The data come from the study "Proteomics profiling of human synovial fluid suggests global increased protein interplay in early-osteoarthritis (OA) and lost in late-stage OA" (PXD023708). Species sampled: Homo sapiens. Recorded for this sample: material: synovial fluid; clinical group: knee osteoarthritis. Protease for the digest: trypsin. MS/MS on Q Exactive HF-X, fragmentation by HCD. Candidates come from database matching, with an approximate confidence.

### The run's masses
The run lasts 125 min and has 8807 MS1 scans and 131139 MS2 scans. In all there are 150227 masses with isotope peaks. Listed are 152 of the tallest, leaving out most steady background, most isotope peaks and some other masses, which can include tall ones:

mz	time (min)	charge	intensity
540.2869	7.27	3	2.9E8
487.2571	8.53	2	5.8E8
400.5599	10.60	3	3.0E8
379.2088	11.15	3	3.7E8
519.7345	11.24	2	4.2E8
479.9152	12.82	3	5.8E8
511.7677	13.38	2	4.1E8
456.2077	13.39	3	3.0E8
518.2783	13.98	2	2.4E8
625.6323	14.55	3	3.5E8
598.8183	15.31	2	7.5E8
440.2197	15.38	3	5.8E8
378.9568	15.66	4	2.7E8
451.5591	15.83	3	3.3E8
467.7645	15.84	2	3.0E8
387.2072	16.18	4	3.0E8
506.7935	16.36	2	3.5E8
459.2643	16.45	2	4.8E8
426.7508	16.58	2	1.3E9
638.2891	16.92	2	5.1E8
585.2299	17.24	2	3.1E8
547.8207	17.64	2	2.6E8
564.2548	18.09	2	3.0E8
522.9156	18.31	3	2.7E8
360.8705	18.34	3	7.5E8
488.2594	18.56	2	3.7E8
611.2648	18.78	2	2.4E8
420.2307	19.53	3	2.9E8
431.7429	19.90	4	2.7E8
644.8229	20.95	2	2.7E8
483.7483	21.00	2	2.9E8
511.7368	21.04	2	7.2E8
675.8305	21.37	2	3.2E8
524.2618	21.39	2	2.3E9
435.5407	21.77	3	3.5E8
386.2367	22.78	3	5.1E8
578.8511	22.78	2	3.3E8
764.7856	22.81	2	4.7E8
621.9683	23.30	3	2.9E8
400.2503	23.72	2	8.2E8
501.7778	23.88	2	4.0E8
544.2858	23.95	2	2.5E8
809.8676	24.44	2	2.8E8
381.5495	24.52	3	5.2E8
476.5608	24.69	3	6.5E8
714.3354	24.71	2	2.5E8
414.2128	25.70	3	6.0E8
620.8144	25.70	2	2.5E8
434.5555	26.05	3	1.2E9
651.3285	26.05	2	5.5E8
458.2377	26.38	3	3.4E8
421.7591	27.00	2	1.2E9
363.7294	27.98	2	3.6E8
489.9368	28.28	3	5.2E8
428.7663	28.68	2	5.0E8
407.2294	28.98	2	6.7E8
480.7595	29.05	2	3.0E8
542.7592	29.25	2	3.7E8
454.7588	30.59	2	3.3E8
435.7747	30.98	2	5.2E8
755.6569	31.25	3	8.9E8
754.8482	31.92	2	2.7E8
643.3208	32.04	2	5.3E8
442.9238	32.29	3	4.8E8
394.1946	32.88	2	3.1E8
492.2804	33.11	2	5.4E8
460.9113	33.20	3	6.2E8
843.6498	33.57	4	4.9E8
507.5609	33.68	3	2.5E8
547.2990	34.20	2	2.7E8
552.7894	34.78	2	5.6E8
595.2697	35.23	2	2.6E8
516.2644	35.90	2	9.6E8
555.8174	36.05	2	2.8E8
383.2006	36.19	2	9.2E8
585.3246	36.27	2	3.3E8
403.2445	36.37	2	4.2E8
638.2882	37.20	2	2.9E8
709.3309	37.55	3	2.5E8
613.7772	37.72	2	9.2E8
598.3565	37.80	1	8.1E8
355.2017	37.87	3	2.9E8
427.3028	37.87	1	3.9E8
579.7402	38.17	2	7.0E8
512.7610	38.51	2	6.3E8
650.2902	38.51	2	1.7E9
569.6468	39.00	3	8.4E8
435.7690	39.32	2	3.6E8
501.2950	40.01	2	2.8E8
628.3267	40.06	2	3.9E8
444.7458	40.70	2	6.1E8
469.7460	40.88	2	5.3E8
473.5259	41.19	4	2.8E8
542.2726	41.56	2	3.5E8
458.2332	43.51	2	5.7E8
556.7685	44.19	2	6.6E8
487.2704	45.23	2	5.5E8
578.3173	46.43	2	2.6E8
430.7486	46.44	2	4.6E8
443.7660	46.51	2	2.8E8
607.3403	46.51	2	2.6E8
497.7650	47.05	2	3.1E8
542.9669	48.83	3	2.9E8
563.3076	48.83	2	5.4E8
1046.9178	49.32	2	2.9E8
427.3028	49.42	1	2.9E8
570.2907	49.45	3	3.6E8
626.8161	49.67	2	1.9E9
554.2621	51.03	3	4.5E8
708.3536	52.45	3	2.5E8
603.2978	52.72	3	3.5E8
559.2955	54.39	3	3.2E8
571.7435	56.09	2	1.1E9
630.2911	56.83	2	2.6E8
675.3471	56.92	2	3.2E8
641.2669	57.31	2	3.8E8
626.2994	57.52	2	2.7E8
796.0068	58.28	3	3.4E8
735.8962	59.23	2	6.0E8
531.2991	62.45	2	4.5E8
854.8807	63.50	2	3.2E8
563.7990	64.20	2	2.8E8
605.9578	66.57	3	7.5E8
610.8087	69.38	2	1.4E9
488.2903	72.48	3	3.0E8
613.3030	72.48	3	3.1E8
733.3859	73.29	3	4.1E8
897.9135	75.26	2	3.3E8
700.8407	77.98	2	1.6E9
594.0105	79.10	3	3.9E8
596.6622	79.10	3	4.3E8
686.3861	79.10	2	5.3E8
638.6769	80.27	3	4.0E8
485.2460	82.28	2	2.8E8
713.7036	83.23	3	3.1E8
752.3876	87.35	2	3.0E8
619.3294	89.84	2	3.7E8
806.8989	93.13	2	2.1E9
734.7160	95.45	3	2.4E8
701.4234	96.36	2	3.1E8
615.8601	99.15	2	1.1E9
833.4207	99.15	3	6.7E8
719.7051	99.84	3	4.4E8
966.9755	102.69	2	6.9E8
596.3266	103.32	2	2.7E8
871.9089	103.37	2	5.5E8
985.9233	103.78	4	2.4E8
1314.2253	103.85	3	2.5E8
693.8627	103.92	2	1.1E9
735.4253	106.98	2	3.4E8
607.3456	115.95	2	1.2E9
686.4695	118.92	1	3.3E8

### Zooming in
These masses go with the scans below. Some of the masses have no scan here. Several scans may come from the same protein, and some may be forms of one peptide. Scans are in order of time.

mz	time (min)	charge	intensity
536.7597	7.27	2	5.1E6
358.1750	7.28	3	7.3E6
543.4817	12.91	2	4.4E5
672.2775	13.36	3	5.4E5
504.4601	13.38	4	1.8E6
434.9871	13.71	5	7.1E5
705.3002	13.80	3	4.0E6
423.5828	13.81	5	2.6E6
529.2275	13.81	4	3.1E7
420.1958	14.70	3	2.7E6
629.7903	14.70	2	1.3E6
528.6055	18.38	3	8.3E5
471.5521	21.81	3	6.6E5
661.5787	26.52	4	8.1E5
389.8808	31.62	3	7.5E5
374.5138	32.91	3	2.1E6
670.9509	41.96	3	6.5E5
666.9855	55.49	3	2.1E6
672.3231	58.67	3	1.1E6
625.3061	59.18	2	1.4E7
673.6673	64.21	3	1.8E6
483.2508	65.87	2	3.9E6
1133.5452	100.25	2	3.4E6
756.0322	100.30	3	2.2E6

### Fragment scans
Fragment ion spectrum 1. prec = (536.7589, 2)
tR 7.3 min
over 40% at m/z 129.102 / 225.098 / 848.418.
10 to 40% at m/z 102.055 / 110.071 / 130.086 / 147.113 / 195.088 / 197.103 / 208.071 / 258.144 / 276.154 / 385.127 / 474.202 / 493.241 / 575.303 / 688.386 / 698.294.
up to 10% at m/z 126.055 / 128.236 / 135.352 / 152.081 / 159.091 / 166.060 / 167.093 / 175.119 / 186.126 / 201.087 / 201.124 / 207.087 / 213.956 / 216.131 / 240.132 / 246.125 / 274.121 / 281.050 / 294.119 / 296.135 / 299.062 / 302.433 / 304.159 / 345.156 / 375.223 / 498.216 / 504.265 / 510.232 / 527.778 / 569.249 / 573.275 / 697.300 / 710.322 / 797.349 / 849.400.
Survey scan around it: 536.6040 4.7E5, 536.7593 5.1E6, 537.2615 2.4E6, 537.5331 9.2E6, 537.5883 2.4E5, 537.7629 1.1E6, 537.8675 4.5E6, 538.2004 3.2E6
Assignments: 147.113: y1; 276.154: y2; 375.223: y3; 504.265: y4; 575.303: y5; 688.386: y6; 848.418: y7; 493.241: y8++; 225.098: b2; 385.127: b3; 498.216: b4; 569.249: b5; 698.294: b6; 129.102: y1-H2O; 130.086: y1-NH3; 258.144: y2-H2O; 207.087: b2-H2O; 197.103: a2; 201.087: internal AE; 246.125: internal C[Carbamidomethyl]I-CO; 274.121: internal C[Carbamidomethyl]I; 345.156: internal C[Carbamidomethyl]IA; 474.202: internal C[Carbamidomethyl]IAE; 102.055: imm(E); 110.071: imm(H)
Shortlist:
- SHC[Carbamidomethyl]IAEVEK (prob. 99%)

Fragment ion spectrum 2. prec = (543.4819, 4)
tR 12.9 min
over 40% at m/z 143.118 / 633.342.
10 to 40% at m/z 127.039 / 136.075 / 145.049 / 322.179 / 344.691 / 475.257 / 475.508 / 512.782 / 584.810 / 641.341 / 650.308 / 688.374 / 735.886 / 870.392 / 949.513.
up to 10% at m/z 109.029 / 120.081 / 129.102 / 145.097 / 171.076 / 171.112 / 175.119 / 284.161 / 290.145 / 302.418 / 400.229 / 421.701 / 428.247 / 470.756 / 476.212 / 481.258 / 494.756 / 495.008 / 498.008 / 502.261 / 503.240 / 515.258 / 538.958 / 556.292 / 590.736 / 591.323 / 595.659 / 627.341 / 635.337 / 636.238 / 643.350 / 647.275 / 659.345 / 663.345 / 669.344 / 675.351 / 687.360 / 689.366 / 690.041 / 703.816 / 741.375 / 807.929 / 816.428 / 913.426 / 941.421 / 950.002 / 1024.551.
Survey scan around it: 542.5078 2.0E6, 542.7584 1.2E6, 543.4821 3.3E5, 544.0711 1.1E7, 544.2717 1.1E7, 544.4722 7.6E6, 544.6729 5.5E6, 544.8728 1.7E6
Assignments: 175.119: y1; 290.145: y2; 476.212: y4; 636.238: y5; 590.736: b9++; 647.275: b10++; 703.816: b11++
Shortlist:
- VHK[Carbamidomethyl]EC[Carbamidomethyl]C[Carbamidomethyl]HGDLLEC[Carbamidomethyl]ADDR (prob. 15%)
- VHKEC[Carbamidomethyl]C[Carbamidomethyl]H[Carbamidomethyl]GDLLEC[Carbamidomethyl]ADDR (prob. 10%)
- VH[Carbamidomethyl]KEC[Carbamidomethyl]C[Carbamidomethyl]HGDLLEC[Carbamidomethyl]ADDR (prob. 10%)

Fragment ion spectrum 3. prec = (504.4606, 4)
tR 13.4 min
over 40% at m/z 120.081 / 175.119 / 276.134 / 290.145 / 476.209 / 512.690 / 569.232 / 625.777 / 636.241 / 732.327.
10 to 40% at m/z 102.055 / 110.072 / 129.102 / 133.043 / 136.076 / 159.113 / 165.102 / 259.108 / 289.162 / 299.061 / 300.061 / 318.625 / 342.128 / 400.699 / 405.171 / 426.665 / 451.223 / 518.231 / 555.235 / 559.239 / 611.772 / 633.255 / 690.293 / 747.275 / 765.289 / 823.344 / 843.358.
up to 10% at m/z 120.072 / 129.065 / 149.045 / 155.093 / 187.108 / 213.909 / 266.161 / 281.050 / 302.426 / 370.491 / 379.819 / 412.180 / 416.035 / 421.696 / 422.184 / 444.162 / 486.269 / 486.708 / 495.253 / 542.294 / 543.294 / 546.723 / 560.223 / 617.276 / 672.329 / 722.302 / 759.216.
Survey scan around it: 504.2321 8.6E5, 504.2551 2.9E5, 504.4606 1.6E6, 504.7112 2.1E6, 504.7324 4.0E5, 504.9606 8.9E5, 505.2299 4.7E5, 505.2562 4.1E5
Assignments: 175.119: y1; 290.145: y2; 405.171: y3; 476.209: y4; 636.241: y5; 318.625: y5++; 765.289: y6; 266.161: b2; 555.235: b4; 426.665: b6++; 512.690: b8++; 342.128: b8+++; 569.232: b9++; 379.819: b9+++; 625.777: b10++; 690.293: b11++; 747.275: y6-H2O; 560.223: b9-H2O++; 102.055: imm(E); 110.072: imm(H); 133.043: imm(C(cam))
Shortlist:
- HKEC[Carbamidomethyl]C[Carbamidomethyl]HGDLLEC[Carbamidomethyl]ADDR (prob. 99%)

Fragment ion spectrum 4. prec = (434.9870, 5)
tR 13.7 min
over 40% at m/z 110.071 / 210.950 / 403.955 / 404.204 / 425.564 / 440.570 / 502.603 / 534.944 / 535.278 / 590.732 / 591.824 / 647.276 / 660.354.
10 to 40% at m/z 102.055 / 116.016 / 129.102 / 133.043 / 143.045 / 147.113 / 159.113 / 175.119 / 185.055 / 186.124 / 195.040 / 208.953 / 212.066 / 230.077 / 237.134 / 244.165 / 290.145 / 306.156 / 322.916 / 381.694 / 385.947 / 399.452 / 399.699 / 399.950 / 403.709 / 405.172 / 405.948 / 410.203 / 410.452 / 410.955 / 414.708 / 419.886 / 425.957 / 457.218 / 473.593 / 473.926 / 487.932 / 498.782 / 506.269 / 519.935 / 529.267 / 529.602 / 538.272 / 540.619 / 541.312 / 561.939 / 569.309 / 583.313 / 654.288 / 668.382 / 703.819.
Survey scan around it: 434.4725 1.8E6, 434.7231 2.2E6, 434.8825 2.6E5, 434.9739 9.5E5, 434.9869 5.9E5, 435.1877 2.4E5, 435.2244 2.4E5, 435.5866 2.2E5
Assignments: 175.119: y1; 290.145: y2; 405.172: y3; 237.134: b2; 590.732: b9++; 647.276: b10++; 703.819: b11++; 102.055: imm(E); 110.071: imm(H); 133.043: imm(C(cam))
Shortlist:
- VHK[Carbamidomethyl]EC[Carbamidomethyl]C[Carbamidomethyl]HGDLLEC[Carbamidomethyl]ADDR (prob. 20%)
- VHKEC[Carbamidomethyl]C[Carbamidomethyl]H[Carbamidomethyl]GDLLEC[Carbamidomethyl]ADDR (prob. 15%)

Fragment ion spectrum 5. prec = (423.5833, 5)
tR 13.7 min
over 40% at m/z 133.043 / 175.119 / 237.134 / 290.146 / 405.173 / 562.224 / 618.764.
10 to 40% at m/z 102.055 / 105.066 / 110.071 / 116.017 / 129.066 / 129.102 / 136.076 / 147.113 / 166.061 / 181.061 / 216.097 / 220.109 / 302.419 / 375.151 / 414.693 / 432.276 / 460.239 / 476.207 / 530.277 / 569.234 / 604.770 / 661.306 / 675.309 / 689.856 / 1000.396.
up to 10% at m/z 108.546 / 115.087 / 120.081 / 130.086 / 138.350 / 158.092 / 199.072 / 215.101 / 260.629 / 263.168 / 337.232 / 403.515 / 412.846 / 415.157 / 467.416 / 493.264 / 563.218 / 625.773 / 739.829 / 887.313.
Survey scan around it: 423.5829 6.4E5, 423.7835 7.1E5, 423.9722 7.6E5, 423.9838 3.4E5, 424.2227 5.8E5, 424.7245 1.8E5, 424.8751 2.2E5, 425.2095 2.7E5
Compared with scan 3, this peptide measures about 99.07 Da heavier. The peaks in common include scan 3's y1, y2, y3 and y4. Shifted by that mass, divided by the ion's charge: that scan's b8++ to 562.224 (b9++ here), b8+++ to 375.151 (b9+++ here), b9++ to 618.764 (b10++ here), b9+++ to 412.846 (b10+++ here), b10++ to 675.309 (b11++ here).
Assignments: 175.119: y1; 290.146: y2; 405.173: y3; 476.207: y4; 237.134: b2; 562.224: b9++; 375.151: b9+++; 618.764: b10++; 412.846: b10+++; 675.309: b11++; 739.829: b12++; 158.092: y1-NH3; 337.232: a3; 102.055: imm(E); 110.071: imm(H); 133.043: imm(C(cam))
Shortlist:
- VHKEC[Carbamidomethyl]C[Carbamidomethyl]HGDLLEC[Carbamidomethyl]ADDR (prob. 99%)

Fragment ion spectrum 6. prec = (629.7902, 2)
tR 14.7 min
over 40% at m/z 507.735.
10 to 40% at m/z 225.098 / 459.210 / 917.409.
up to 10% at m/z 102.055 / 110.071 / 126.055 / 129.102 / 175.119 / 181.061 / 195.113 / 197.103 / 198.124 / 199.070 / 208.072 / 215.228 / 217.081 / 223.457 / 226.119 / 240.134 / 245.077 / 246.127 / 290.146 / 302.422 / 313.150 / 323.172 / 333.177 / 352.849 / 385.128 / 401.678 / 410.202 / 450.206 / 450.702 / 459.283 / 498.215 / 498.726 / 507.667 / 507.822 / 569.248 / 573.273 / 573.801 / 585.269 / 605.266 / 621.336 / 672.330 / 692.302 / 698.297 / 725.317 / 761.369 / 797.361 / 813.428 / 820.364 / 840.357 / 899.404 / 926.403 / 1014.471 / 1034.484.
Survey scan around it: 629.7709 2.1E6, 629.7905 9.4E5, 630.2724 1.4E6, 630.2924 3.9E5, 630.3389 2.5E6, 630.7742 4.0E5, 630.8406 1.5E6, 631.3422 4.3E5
Against scan 1, this peptide measures about 186.06 Da heavier. Shared peaks include that scan's b2, b3, b4, b5 and b6. Shifted by that mass: that scan's y1 to 333.177 (y3 here), y5 to 761.369 (y7 here), y7 to 1034.484 (y9 here).
Assignments: 333.177: y3; 761.369: y7; 1034.484: y9; 225.098: b2; 385.128: b3; 498.215: b4; 569.248: b5; 698.297: b6; 797.361: b7; 926.403: b8; 585.269: b10++; 197.103: a2; 102.055: imm(E); 110.071: imm(H)
Shortlist:
- SHC[Carbamidomethyl]IAEVEKDA (prob. 90%)

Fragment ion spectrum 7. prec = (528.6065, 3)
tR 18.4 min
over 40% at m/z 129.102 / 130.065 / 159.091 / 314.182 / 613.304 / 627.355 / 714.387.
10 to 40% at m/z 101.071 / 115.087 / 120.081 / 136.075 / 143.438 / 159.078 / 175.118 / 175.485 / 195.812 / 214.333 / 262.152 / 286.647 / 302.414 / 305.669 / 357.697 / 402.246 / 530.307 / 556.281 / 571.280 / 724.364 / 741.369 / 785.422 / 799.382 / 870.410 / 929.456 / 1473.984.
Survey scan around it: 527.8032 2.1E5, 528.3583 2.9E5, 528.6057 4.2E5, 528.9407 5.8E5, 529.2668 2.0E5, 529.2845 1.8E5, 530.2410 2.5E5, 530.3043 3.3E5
Assignments: 175.118: y1; 402.246: y4; 530.307: y5; 627.355: y6; 314.182: y6++; 714.387: y7; 357.697: y7++; 785.422: y8; 556.281: b5; 613.304: b6; 799.382: b7; 870.410: b8; 305.669: y6-NH3++; 101.071: imm(Q); 159.091: imm(W)
Shortlist:
- RPSSQGWASPQVAGR (prob. 99%)

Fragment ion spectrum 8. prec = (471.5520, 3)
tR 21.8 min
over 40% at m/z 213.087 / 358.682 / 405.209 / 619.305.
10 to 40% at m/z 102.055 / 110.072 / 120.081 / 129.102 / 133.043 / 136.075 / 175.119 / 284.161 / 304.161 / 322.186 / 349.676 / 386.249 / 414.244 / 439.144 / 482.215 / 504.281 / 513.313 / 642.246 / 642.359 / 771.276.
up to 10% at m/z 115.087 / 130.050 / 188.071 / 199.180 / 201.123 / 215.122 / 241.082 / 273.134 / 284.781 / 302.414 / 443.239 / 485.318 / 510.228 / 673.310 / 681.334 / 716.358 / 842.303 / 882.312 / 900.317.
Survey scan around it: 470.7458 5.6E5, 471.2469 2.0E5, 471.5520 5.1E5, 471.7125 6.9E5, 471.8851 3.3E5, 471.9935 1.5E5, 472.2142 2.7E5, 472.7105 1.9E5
Assignments: 175.119: y1; 322.186: y2; 482.215: y3; 642.246: y4; 771.276: y5; 900.317: y6; 414.244: b4; 513.313: b5; 642.359: b6; 882.312: y6-H2O; 386.249: a4; 485.318: a5; 102.055: imm(E); 120.081: imm(F); 133.043: imm(C(cam))
Shortlist:
- SRGIVEEC[Carbamidomethyl]C[Carbamidomethyl]FR (prob. 99%)

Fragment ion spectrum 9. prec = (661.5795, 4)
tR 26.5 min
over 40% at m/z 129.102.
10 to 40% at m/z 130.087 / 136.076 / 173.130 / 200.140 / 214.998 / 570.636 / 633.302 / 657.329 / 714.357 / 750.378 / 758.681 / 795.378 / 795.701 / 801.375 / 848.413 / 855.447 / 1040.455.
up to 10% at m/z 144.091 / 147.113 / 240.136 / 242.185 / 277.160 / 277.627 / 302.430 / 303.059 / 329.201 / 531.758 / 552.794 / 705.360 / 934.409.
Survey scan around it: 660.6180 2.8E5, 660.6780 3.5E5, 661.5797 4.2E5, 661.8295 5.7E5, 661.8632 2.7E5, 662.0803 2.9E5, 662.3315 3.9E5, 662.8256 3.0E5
Assignments: 147.113: y1; 848.413: y7; 750.378: y12++; 855.447: y14++; 570.636: y14+++; 801.375: y19+++; 633.302: y20++++; 242.185: b2; 934.409: b7; 129.102: y1-H2O; 130.087: y1-NH3; 657.329: precursor-NH3++++
Shortlist:
- LKEC[Carbamidomethyl]C[Carbamidomethyl]DKPLLEK[Carbamidomethyl]SHC[Carbamidomethyl]IAEVEK (prob. 20%)
- LKEC[Carbamidomethyl]C[Carbamidomethyl]DKPLLEKSH[Carbamidomethyl]C[Carbamidomethyl]IAEVEK (prob. 15%)

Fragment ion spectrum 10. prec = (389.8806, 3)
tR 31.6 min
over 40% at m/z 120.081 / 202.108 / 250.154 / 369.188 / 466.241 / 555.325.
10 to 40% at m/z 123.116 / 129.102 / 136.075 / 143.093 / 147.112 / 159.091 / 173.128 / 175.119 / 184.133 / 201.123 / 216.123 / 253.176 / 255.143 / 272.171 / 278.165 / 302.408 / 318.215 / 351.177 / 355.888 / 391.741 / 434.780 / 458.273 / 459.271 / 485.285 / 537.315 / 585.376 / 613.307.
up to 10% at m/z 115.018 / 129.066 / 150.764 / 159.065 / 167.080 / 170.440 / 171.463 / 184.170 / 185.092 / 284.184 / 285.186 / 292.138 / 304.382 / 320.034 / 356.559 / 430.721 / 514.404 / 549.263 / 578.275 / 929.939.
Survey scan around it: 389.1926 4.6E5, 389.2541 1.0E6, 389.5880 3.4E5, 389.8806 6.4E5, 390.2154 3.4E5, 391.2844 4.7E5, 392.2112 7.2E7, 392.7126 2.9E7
Assignments: 175.119: y1; 272.171: y2; 458.273: y4; 555.325: y5; 278.165: y5++; 369.188: b3; 466.241: b4; 613.307: b5; 255.143: y2-NH3; 537.315: y5-H2O; 351.177: b3-H2O; 167.080: internal PS-H2O; 185.092: internal PS; 120.081: imm(F)
Shortlist:
- RPDPFPSVPR (prob. 99%)

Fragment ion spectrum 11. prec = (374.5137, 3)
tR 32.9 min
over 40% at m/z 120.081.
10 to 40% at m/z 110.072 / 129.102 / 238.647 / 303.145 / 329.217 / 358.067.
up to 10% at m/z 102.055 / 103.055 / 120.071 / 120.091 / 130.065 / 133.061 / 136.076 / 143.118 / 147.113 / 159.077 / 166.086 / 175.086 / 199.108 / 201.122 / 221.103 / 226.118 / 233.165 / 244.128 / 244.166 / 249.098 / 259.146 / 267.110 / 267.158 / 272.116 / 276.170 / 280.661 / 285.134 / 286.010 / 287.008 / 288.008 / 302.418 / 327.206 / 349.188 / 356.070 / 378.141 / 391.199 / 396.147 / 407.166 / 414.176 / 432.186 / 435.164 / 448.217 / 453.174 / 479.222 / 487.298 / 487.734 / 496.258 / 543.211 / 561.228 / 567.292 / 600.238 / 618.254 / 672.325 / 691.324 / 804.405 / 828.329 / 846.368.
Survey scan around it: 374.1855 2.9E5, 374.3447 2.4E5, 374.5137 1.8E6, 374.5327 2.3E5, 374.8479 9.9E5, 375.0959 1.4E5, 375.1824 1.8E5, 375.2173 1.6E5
Assignments: 166.086: y1; 303.145: y2; 432.186: y3; 561.228: y4; 618.254: y5; 846.368: y7; 487.734: y8++; 276.170: b2; 391.199: b3; 285.134: y2-H2O; 414.176: y3-H2O; 272.116: y4-H2O++; 600.238: y5-H2O; 479.222: y8-NH3++; 259.146: b2-NH3; 244.128: b4-NH3++; 249.098: internal EH-H2O; 267.110: internal EH; 453.174: internal GEEH; 102.055: imm(E); 110.072: imm(H); 120.081: imm(F)
Shortlist:
- FKDLGEEHF (prob. 99%)

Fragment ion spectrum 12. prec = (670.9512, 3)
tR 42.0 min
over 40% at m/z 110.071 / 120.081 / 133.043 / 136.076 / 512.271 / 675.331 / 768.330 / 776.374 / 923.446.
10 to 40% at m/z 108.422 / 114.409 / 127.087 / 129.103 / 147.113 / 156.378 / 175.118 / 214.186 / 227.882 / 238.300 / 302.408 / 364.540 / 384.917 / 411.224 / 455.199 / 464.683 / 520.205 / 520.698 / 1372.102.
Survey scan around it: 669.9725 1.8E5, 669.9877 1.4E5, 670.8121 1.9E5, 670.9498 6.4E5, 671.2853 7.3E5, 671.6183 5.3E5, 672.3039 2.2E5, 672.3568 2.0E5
Assignments: 147.113: y1; 411.224: y3; 512.271: y4; 675.331: y5; 776.374: y6; 923.446: y7; 455.199: b4; 768.330: b7; 464.683: b8++; 129.103: y1-H2O; 127.087: a2; 110.071: imm(H); 120.081: imm(F); 133.043: imm(C(cam)); 136.076: imm(Y)
Shortlist:
- GPYHPSEC[Carbamidomethyl]C[Carbamidomethyl]FTYTTYK (prob. 99%)

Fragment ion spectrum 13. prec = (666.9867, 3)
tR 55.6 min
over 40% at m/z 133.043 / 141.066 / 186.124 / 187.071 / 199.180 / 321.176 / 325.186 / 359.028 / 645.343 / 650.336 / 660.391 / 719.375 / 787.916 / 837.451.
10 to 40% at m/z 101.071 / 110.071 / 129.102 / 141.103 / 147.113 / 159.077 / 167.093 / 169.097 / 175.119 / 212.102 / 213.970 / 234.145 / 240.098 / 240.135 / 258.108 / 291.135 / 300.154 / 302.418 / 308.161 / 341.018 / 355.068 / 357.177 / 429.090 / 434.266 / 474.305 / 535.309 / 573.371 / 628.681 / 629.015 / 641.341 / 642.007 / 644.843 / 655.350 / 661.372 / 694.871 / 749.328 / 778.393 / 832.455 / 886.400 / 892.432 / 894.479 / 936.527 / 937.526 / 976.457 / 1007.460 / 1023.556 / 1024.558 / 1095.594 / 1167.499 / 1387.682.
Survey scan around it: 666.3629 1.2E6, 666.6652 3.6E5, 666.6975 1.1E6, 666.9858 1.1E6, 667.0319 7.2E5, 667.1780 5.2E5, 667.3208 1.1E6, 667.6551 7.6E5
Assignments: 147.113: y1; 234.145: y2; 321.176: y3; 434.266: y4; 535.309: y5; 650.336: y6; 778.393: y7; 892.432: y8; 1007.460: y9; 1167.499: y10; 187.071: b2; 300.154: b3; 719.375: b6; 832.455: b7; 129.102: y1-H2O; 159.077: a2; 101.071: imm(Q); 133.043: imm(C(cam))
Shortlist:
- ADLAK[Carbamidomethyl]YIC[Carbamidomethyl]DNQDTISSK (prob. 70%)

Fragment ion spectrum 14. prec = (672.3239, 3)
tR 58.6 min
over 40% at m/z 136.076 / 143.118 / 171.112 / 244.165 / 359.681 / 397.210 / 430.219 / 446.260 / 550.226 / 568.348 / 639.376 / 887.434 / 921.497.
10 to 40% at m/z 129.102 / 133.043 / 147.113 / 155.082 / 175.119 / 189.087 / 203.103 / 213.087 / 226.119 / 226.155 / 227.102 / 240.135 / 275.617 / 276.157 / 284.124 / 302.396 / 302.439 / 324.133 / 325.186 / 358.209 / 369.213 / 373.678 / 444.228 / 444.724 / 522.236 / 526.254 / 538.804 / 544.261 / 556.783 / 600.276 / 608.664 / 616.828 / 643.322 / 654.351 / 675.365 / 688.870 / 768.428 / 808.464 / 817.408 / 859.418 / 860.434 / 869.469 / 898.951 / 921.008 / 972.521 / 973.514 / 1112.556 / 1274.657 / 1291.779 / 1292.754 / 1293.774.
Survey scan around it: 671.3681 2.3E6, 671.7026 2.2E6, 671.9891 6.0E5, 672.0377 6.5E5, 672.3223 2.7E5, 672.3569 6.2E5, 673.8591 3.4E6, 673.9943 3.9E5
Assignments: 175.119: y1; 675.365: y6; 887.434: y8; 444.228: y8++; 1112.556: y11; 556.783: y11++; 133.043: imm(C(cam))
Shortlist:
- VQDGTLC[Carbamidomethyl]QPGAPDIC[Carbamidomethyl]VAGR picked at isotope +1 (prob. 45%)

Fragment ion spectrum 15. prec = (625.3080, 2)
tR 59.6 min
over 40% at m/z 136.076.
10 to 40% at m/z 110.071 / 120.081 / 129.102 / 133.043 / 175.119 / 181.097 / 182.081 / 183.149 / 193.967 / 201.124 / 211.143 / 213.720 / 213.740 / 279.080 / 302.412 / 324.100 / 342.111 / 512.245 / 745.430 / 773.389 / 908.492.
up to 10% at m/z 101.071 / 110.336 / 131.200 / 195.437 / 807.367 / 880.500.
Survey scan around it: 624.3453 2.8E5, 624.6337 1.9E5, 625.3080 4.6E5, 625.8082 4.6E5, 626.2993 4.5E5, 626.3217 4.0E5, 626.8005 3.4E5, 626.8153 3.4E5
Assignments: none made
Shortlist: unassigned

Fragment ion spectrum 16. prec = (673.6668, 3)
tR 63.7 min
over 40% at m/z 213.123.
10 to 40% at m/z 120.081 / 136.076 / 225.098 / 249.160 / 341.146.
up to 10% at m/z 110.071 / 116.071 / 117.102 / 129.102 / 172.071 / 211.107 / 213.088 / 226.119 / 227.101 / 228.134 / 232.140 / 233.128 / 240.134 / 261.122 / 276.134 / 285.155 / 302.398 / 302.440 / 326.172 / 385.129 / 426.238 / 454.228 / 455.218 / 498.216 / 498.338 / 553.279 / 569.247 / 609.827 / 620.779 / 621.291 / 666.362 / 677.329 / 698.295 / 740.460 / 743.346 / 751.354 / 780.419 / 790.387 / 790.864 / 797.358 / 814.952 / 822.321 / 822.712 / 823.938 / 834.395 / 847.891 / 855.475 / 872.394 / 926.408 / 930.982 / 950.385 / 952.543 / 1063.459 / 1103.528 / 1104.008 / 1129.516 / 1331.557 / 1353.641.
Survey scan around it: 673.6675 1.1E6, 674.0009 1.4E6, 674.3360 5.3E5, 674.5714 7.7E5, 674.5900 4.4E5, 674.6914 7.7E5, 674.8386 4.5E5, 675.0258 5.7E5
Relative to scan 6, the neutral mass is about 760.41 Da heavier. Recurring here: scan 6's b2, b3, b4, b5, b6, b7 and b8.
Assignments: 116.071: y1; 213.123: y2; 225.098: b2; 385.129: b3; 498.216: b4; 569.247: b5; 698.295: b6; 797.358: b7; 926.408: b8; 620.779: b11++; 1353.641: b12; 677.329: b12++; 790.387: b14++; 227.101: internal PE; 228.134: internal NL; 341.146: internal PEN; 454.228: internal IPEN; 110.071: imm(H)
Shortlist:
- SHC[Carbamidomethyl]IAEVEKDAIPENLPP (prob. 99%)

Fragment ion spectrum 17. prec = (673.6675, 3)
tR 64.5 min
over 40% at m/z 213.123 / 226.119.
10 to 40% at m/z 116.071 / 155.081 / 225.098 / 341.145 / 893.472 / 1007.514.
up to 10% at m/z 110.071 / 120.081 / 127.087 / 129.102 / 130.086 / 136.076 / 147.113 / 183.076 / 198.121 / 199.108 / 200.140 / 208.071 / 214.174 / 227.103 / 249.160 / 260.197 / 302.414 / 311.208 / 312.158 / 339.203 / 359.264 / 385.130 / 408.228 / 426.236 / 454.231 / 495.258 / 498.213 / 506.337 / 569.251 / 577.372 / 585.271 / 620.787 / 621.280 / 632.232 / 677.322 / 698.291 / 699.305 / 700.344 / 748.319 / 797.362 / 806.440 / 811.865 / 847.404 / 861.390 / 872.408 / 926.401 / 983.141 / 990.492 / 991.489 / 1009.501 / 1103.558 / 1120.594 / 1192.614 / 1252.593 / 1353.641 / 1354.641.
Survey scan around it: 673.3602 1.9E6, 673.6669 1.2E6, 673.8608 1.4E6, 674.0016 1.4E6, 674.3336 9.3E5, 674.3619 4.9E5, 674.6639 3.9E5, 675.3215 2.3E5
The same precursor as scan 16. Recurring here: scan 16's b6, b7, b8, b11++, b12, b12++, y1 and y2.
Assignments: 116.071: y1; 213.123: y2; 225.098: b2; 385.130: b3; 498.213: b4; 569.251: b5; 698.291: b6; 797.362: b7; 926.401: b8; 585.271: b10++; 620.787: b11++; 1353.641: b12; 677.322: b12++; 847.404: b15++; 341.145: internal PEN; 454.231: internal IPEN; 110.071: imm(H); 1354.641: b12 isotope
Shortlist:
- SHC[Carbamidomethyl]IAEVEKDAIPENLPP (prob. 99%)

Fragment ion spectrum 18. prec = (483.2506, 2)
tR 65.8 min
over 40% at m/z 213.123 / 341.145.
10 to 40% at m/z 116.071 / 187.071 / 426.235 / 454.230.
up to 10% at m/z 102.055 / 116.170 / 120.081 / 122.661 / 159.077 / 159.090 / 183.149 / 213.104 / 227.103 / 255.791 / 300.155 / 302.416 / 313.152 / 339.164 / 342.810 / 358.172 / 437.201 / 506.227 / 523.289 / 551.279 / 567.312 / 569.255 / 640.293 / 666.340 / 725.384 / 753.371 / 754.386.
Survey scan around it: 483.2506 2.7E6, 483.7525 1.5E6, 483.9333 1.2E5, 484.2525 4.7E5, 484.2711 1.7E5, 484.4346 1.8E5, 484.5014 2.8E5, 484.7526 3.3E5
Relative to scan 16, the neutral mass is about 1053.49 Da lighter. Shared peaks include that scan's y1 and y2. Shifted by that mass: that scan's b12 to 300.155 (b3 here).
Assignments: 116.071: y1; 213.123: y2; 666.340: y6; 187.071: b2; 300.155: b3; 640.293: b6; 753.371: b7; 551.279: y5-H2O; 159.077: a2; 725.384: a7; 227.103: internal PE; 341.145: internal PEN; 454.230: internal IPEN; 102.055: imm(E)
Shortlist:
- DAIPENLPP (prob. 99%)

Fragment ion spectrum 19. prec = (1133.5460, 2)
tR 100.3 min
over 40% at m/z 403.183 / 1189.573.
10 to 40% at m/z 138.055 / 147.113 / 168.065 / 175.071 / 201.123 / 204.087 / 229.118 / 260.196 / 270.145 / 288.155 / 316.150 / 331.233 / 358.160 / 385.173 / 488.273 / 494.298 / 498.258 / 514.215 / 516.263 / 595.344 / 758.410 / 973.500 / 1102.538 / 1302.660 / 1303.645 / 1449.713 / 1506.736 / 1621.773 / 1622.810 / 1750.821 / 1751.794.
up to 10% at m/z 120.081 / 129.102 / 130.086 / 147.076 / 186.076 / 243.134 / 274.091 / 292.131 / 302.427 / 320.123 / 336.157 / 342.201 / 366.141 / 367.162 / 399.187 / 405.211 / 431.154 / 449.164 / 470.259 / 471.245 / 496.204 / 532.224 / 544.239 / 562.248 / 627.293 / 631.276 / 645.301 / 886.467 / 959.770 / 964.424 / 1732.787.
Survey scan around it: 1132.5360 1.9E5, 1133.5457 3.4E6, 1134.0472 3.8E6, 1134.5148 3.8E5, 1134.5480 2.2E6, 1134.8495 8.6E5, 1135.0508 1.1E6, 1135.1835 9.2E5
Assignments: 147.113: y1; 260.196: y2; 331.233: y3; 494.298: y4; 595.344: y5; 758.410: y6; 886.467: y7; 973.500: y8; 1102.538: y9; 1189.573: y10; 1302.660: y11; 1449.713: y12; 1506.736: y13; 175.071: b2; 288.155: b3; 403.183: b4; 516.263: b5; 645.301: b6; 129.102: y1-H2O; 130.086: y1-NH3; 1732.787: y15-NH3; 270.145: b3-H2O; 385.173: b4-H2O; 498.258: b5-H2O; 627.293: b6-H2O; 147.076: a2; 488.273: a5; 201.123: internal SI; 229.118: internal ID; 243.134: internal IE; 292.131: internal QY; 316.150: internal SID; 336.157: internal TYA; 342.201: internal IDI; 358.160: internal DIE; 405.211: internal GFIS; 471.245: internal IDIE; 120.081: imm(F)
Shortlist:
- SSIDIENGFISESQYTYALK picked at isotope +1 (prob. 90%)

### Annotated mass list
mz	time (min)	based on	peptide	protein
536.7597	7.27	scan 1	SHC[Carbamidomethyl]IAEVEK	ALB of Bos taurus, a contaminant
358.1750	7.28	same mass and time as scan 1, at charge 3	SHC[Carbamidomethyl]IAEVEK	ALB of Bos taurus, a contaminant
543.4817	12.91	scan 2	VHK[Carbamidomethyl]EC[Carbamidomethyl]C[Carbamidomethyl]HGDLLEC[Carbamidomethyl]ADDR (only a guess)	ALB of Bos taurus, a contaminant, if the peptide is right
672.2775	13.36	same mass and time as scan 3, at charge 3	HKEC[Carbamidomethyl]C[Carbamidomethyl]HGDLLEC[Carbamidomethyl]ADDR	ALB of Bos taurus, a contaminant
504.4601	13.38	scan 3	HKEC[Carbamidomethyl]C[Carbamidomethyl]HGDLLEC[Carbamidomethyl]ADDR	ALB of Bos taurus, a contaminant
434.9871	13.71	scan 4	VHK[Carbamidomethyl]EC[Carbamidomethyl]C[Carbamidomethyl]HGDLLEC[Carbamidomethyl]ADDR (only a guess)	ALB of Bos taurus, a contaminant, if the peptide is right
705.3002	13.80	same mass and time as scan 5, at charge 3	VHKEC[Carbamidomethyl]C[Carbamidomethyl]HGDLLEC[Carbamidomethyl]ADDR	ALB of Bos taurus, a contaminant
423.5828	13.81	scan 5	VHKEC[Carbamidomethyl]C[Carbamidomethyl]HGDLLEC[Carbamidomethyl]ADDR	ALB of Bos taurus, a contaminant
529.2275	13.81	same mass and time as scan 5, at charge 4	VHKEC[Carbamidomethyl]C[Carbamidomethyl]HGDLLEC[Carbamidomethyl]ADDR	ALB of Bos taurus, a contaminant
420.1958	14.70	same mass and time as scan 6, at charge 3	SHC[Carbamidomethyl]IAEVEKDA	ALB of Bos taurus, a contaminant
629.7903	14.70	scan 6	SHC[Carbamidomethyl]IAEVEKDA	ALB of Bos taurus, a contaminant
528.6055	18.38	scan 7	RPSSQGWASPQVAGR	ADAMTSL4
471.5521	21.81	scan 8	SRGIVEEC[Carbamidomethyl]C[Carbamidomethyl]FR	IGF2
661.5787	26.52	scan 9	LKEC[Carbamidomethyl]C[Carbamidomethyl]DKPLLEK[Carbamidomethyl]SHC[Carbamidomethyl]IAEVEK (only a guess)	ALB of Bos taurus, a contaminant, if the peptide is right
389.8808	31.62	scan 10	RPDPFPSVPR	ADAMTSL4
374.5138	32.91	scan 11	FKDLGEEHF	ALB of Bos taurus, a contaminant
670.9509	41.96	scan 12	GPYHPSEC[Carbamidomethyl]C[Carbamidomethyl]FTYTTYK	CCL14
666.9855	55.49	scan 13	ADLAK[Carbamidomethyl]YIC[Carbamidomethyl]DNQDTISSK (uncertain)	ALB of Bos taurus, a contaminant, if the peptide is right
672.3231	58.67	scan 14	VQDGTLC[Carbamidomethyl]QPGAPDIC[Carbamidomethyl]VAGR picked at isotope +1 (only a guess)	ADAMTSL4, if the peptide is right
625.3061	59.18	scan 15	unknown	-
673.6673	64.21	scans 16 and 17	SHC[Carbamidomethyl]IAEVEKDAIPENLPP	ALB of Bos taurus, a contaminant
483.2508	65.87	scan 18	DAIPENLPP	ALB of Bos taurus, a contaminant
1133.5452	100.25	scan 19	SSIDIENGFISESQYTYALK picked at isotope +1	CFH
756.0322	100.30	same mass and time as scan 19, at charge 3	SSIDIENGFISESQYTYALK picked at isotope +1	CFH

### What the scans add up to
- Scans 1, 3, 5, 6, 11, 16, 17 and 18: 7 peptides of Albumin (ALB, P02769, Bos taurus), a common contaminant. These scans cover residues 35-43, 264-280 and 310-327 of its 607 residues. Scans 2, 4, 9 and 13 may belong here too.
- Scans 7 and 10: 2 peptides of ADAMTS-like protein 4 (ADAMTSL4, Q6UY14). These scans cover residues 283-307 of its 1074 residues. Scan 14 may belong here too.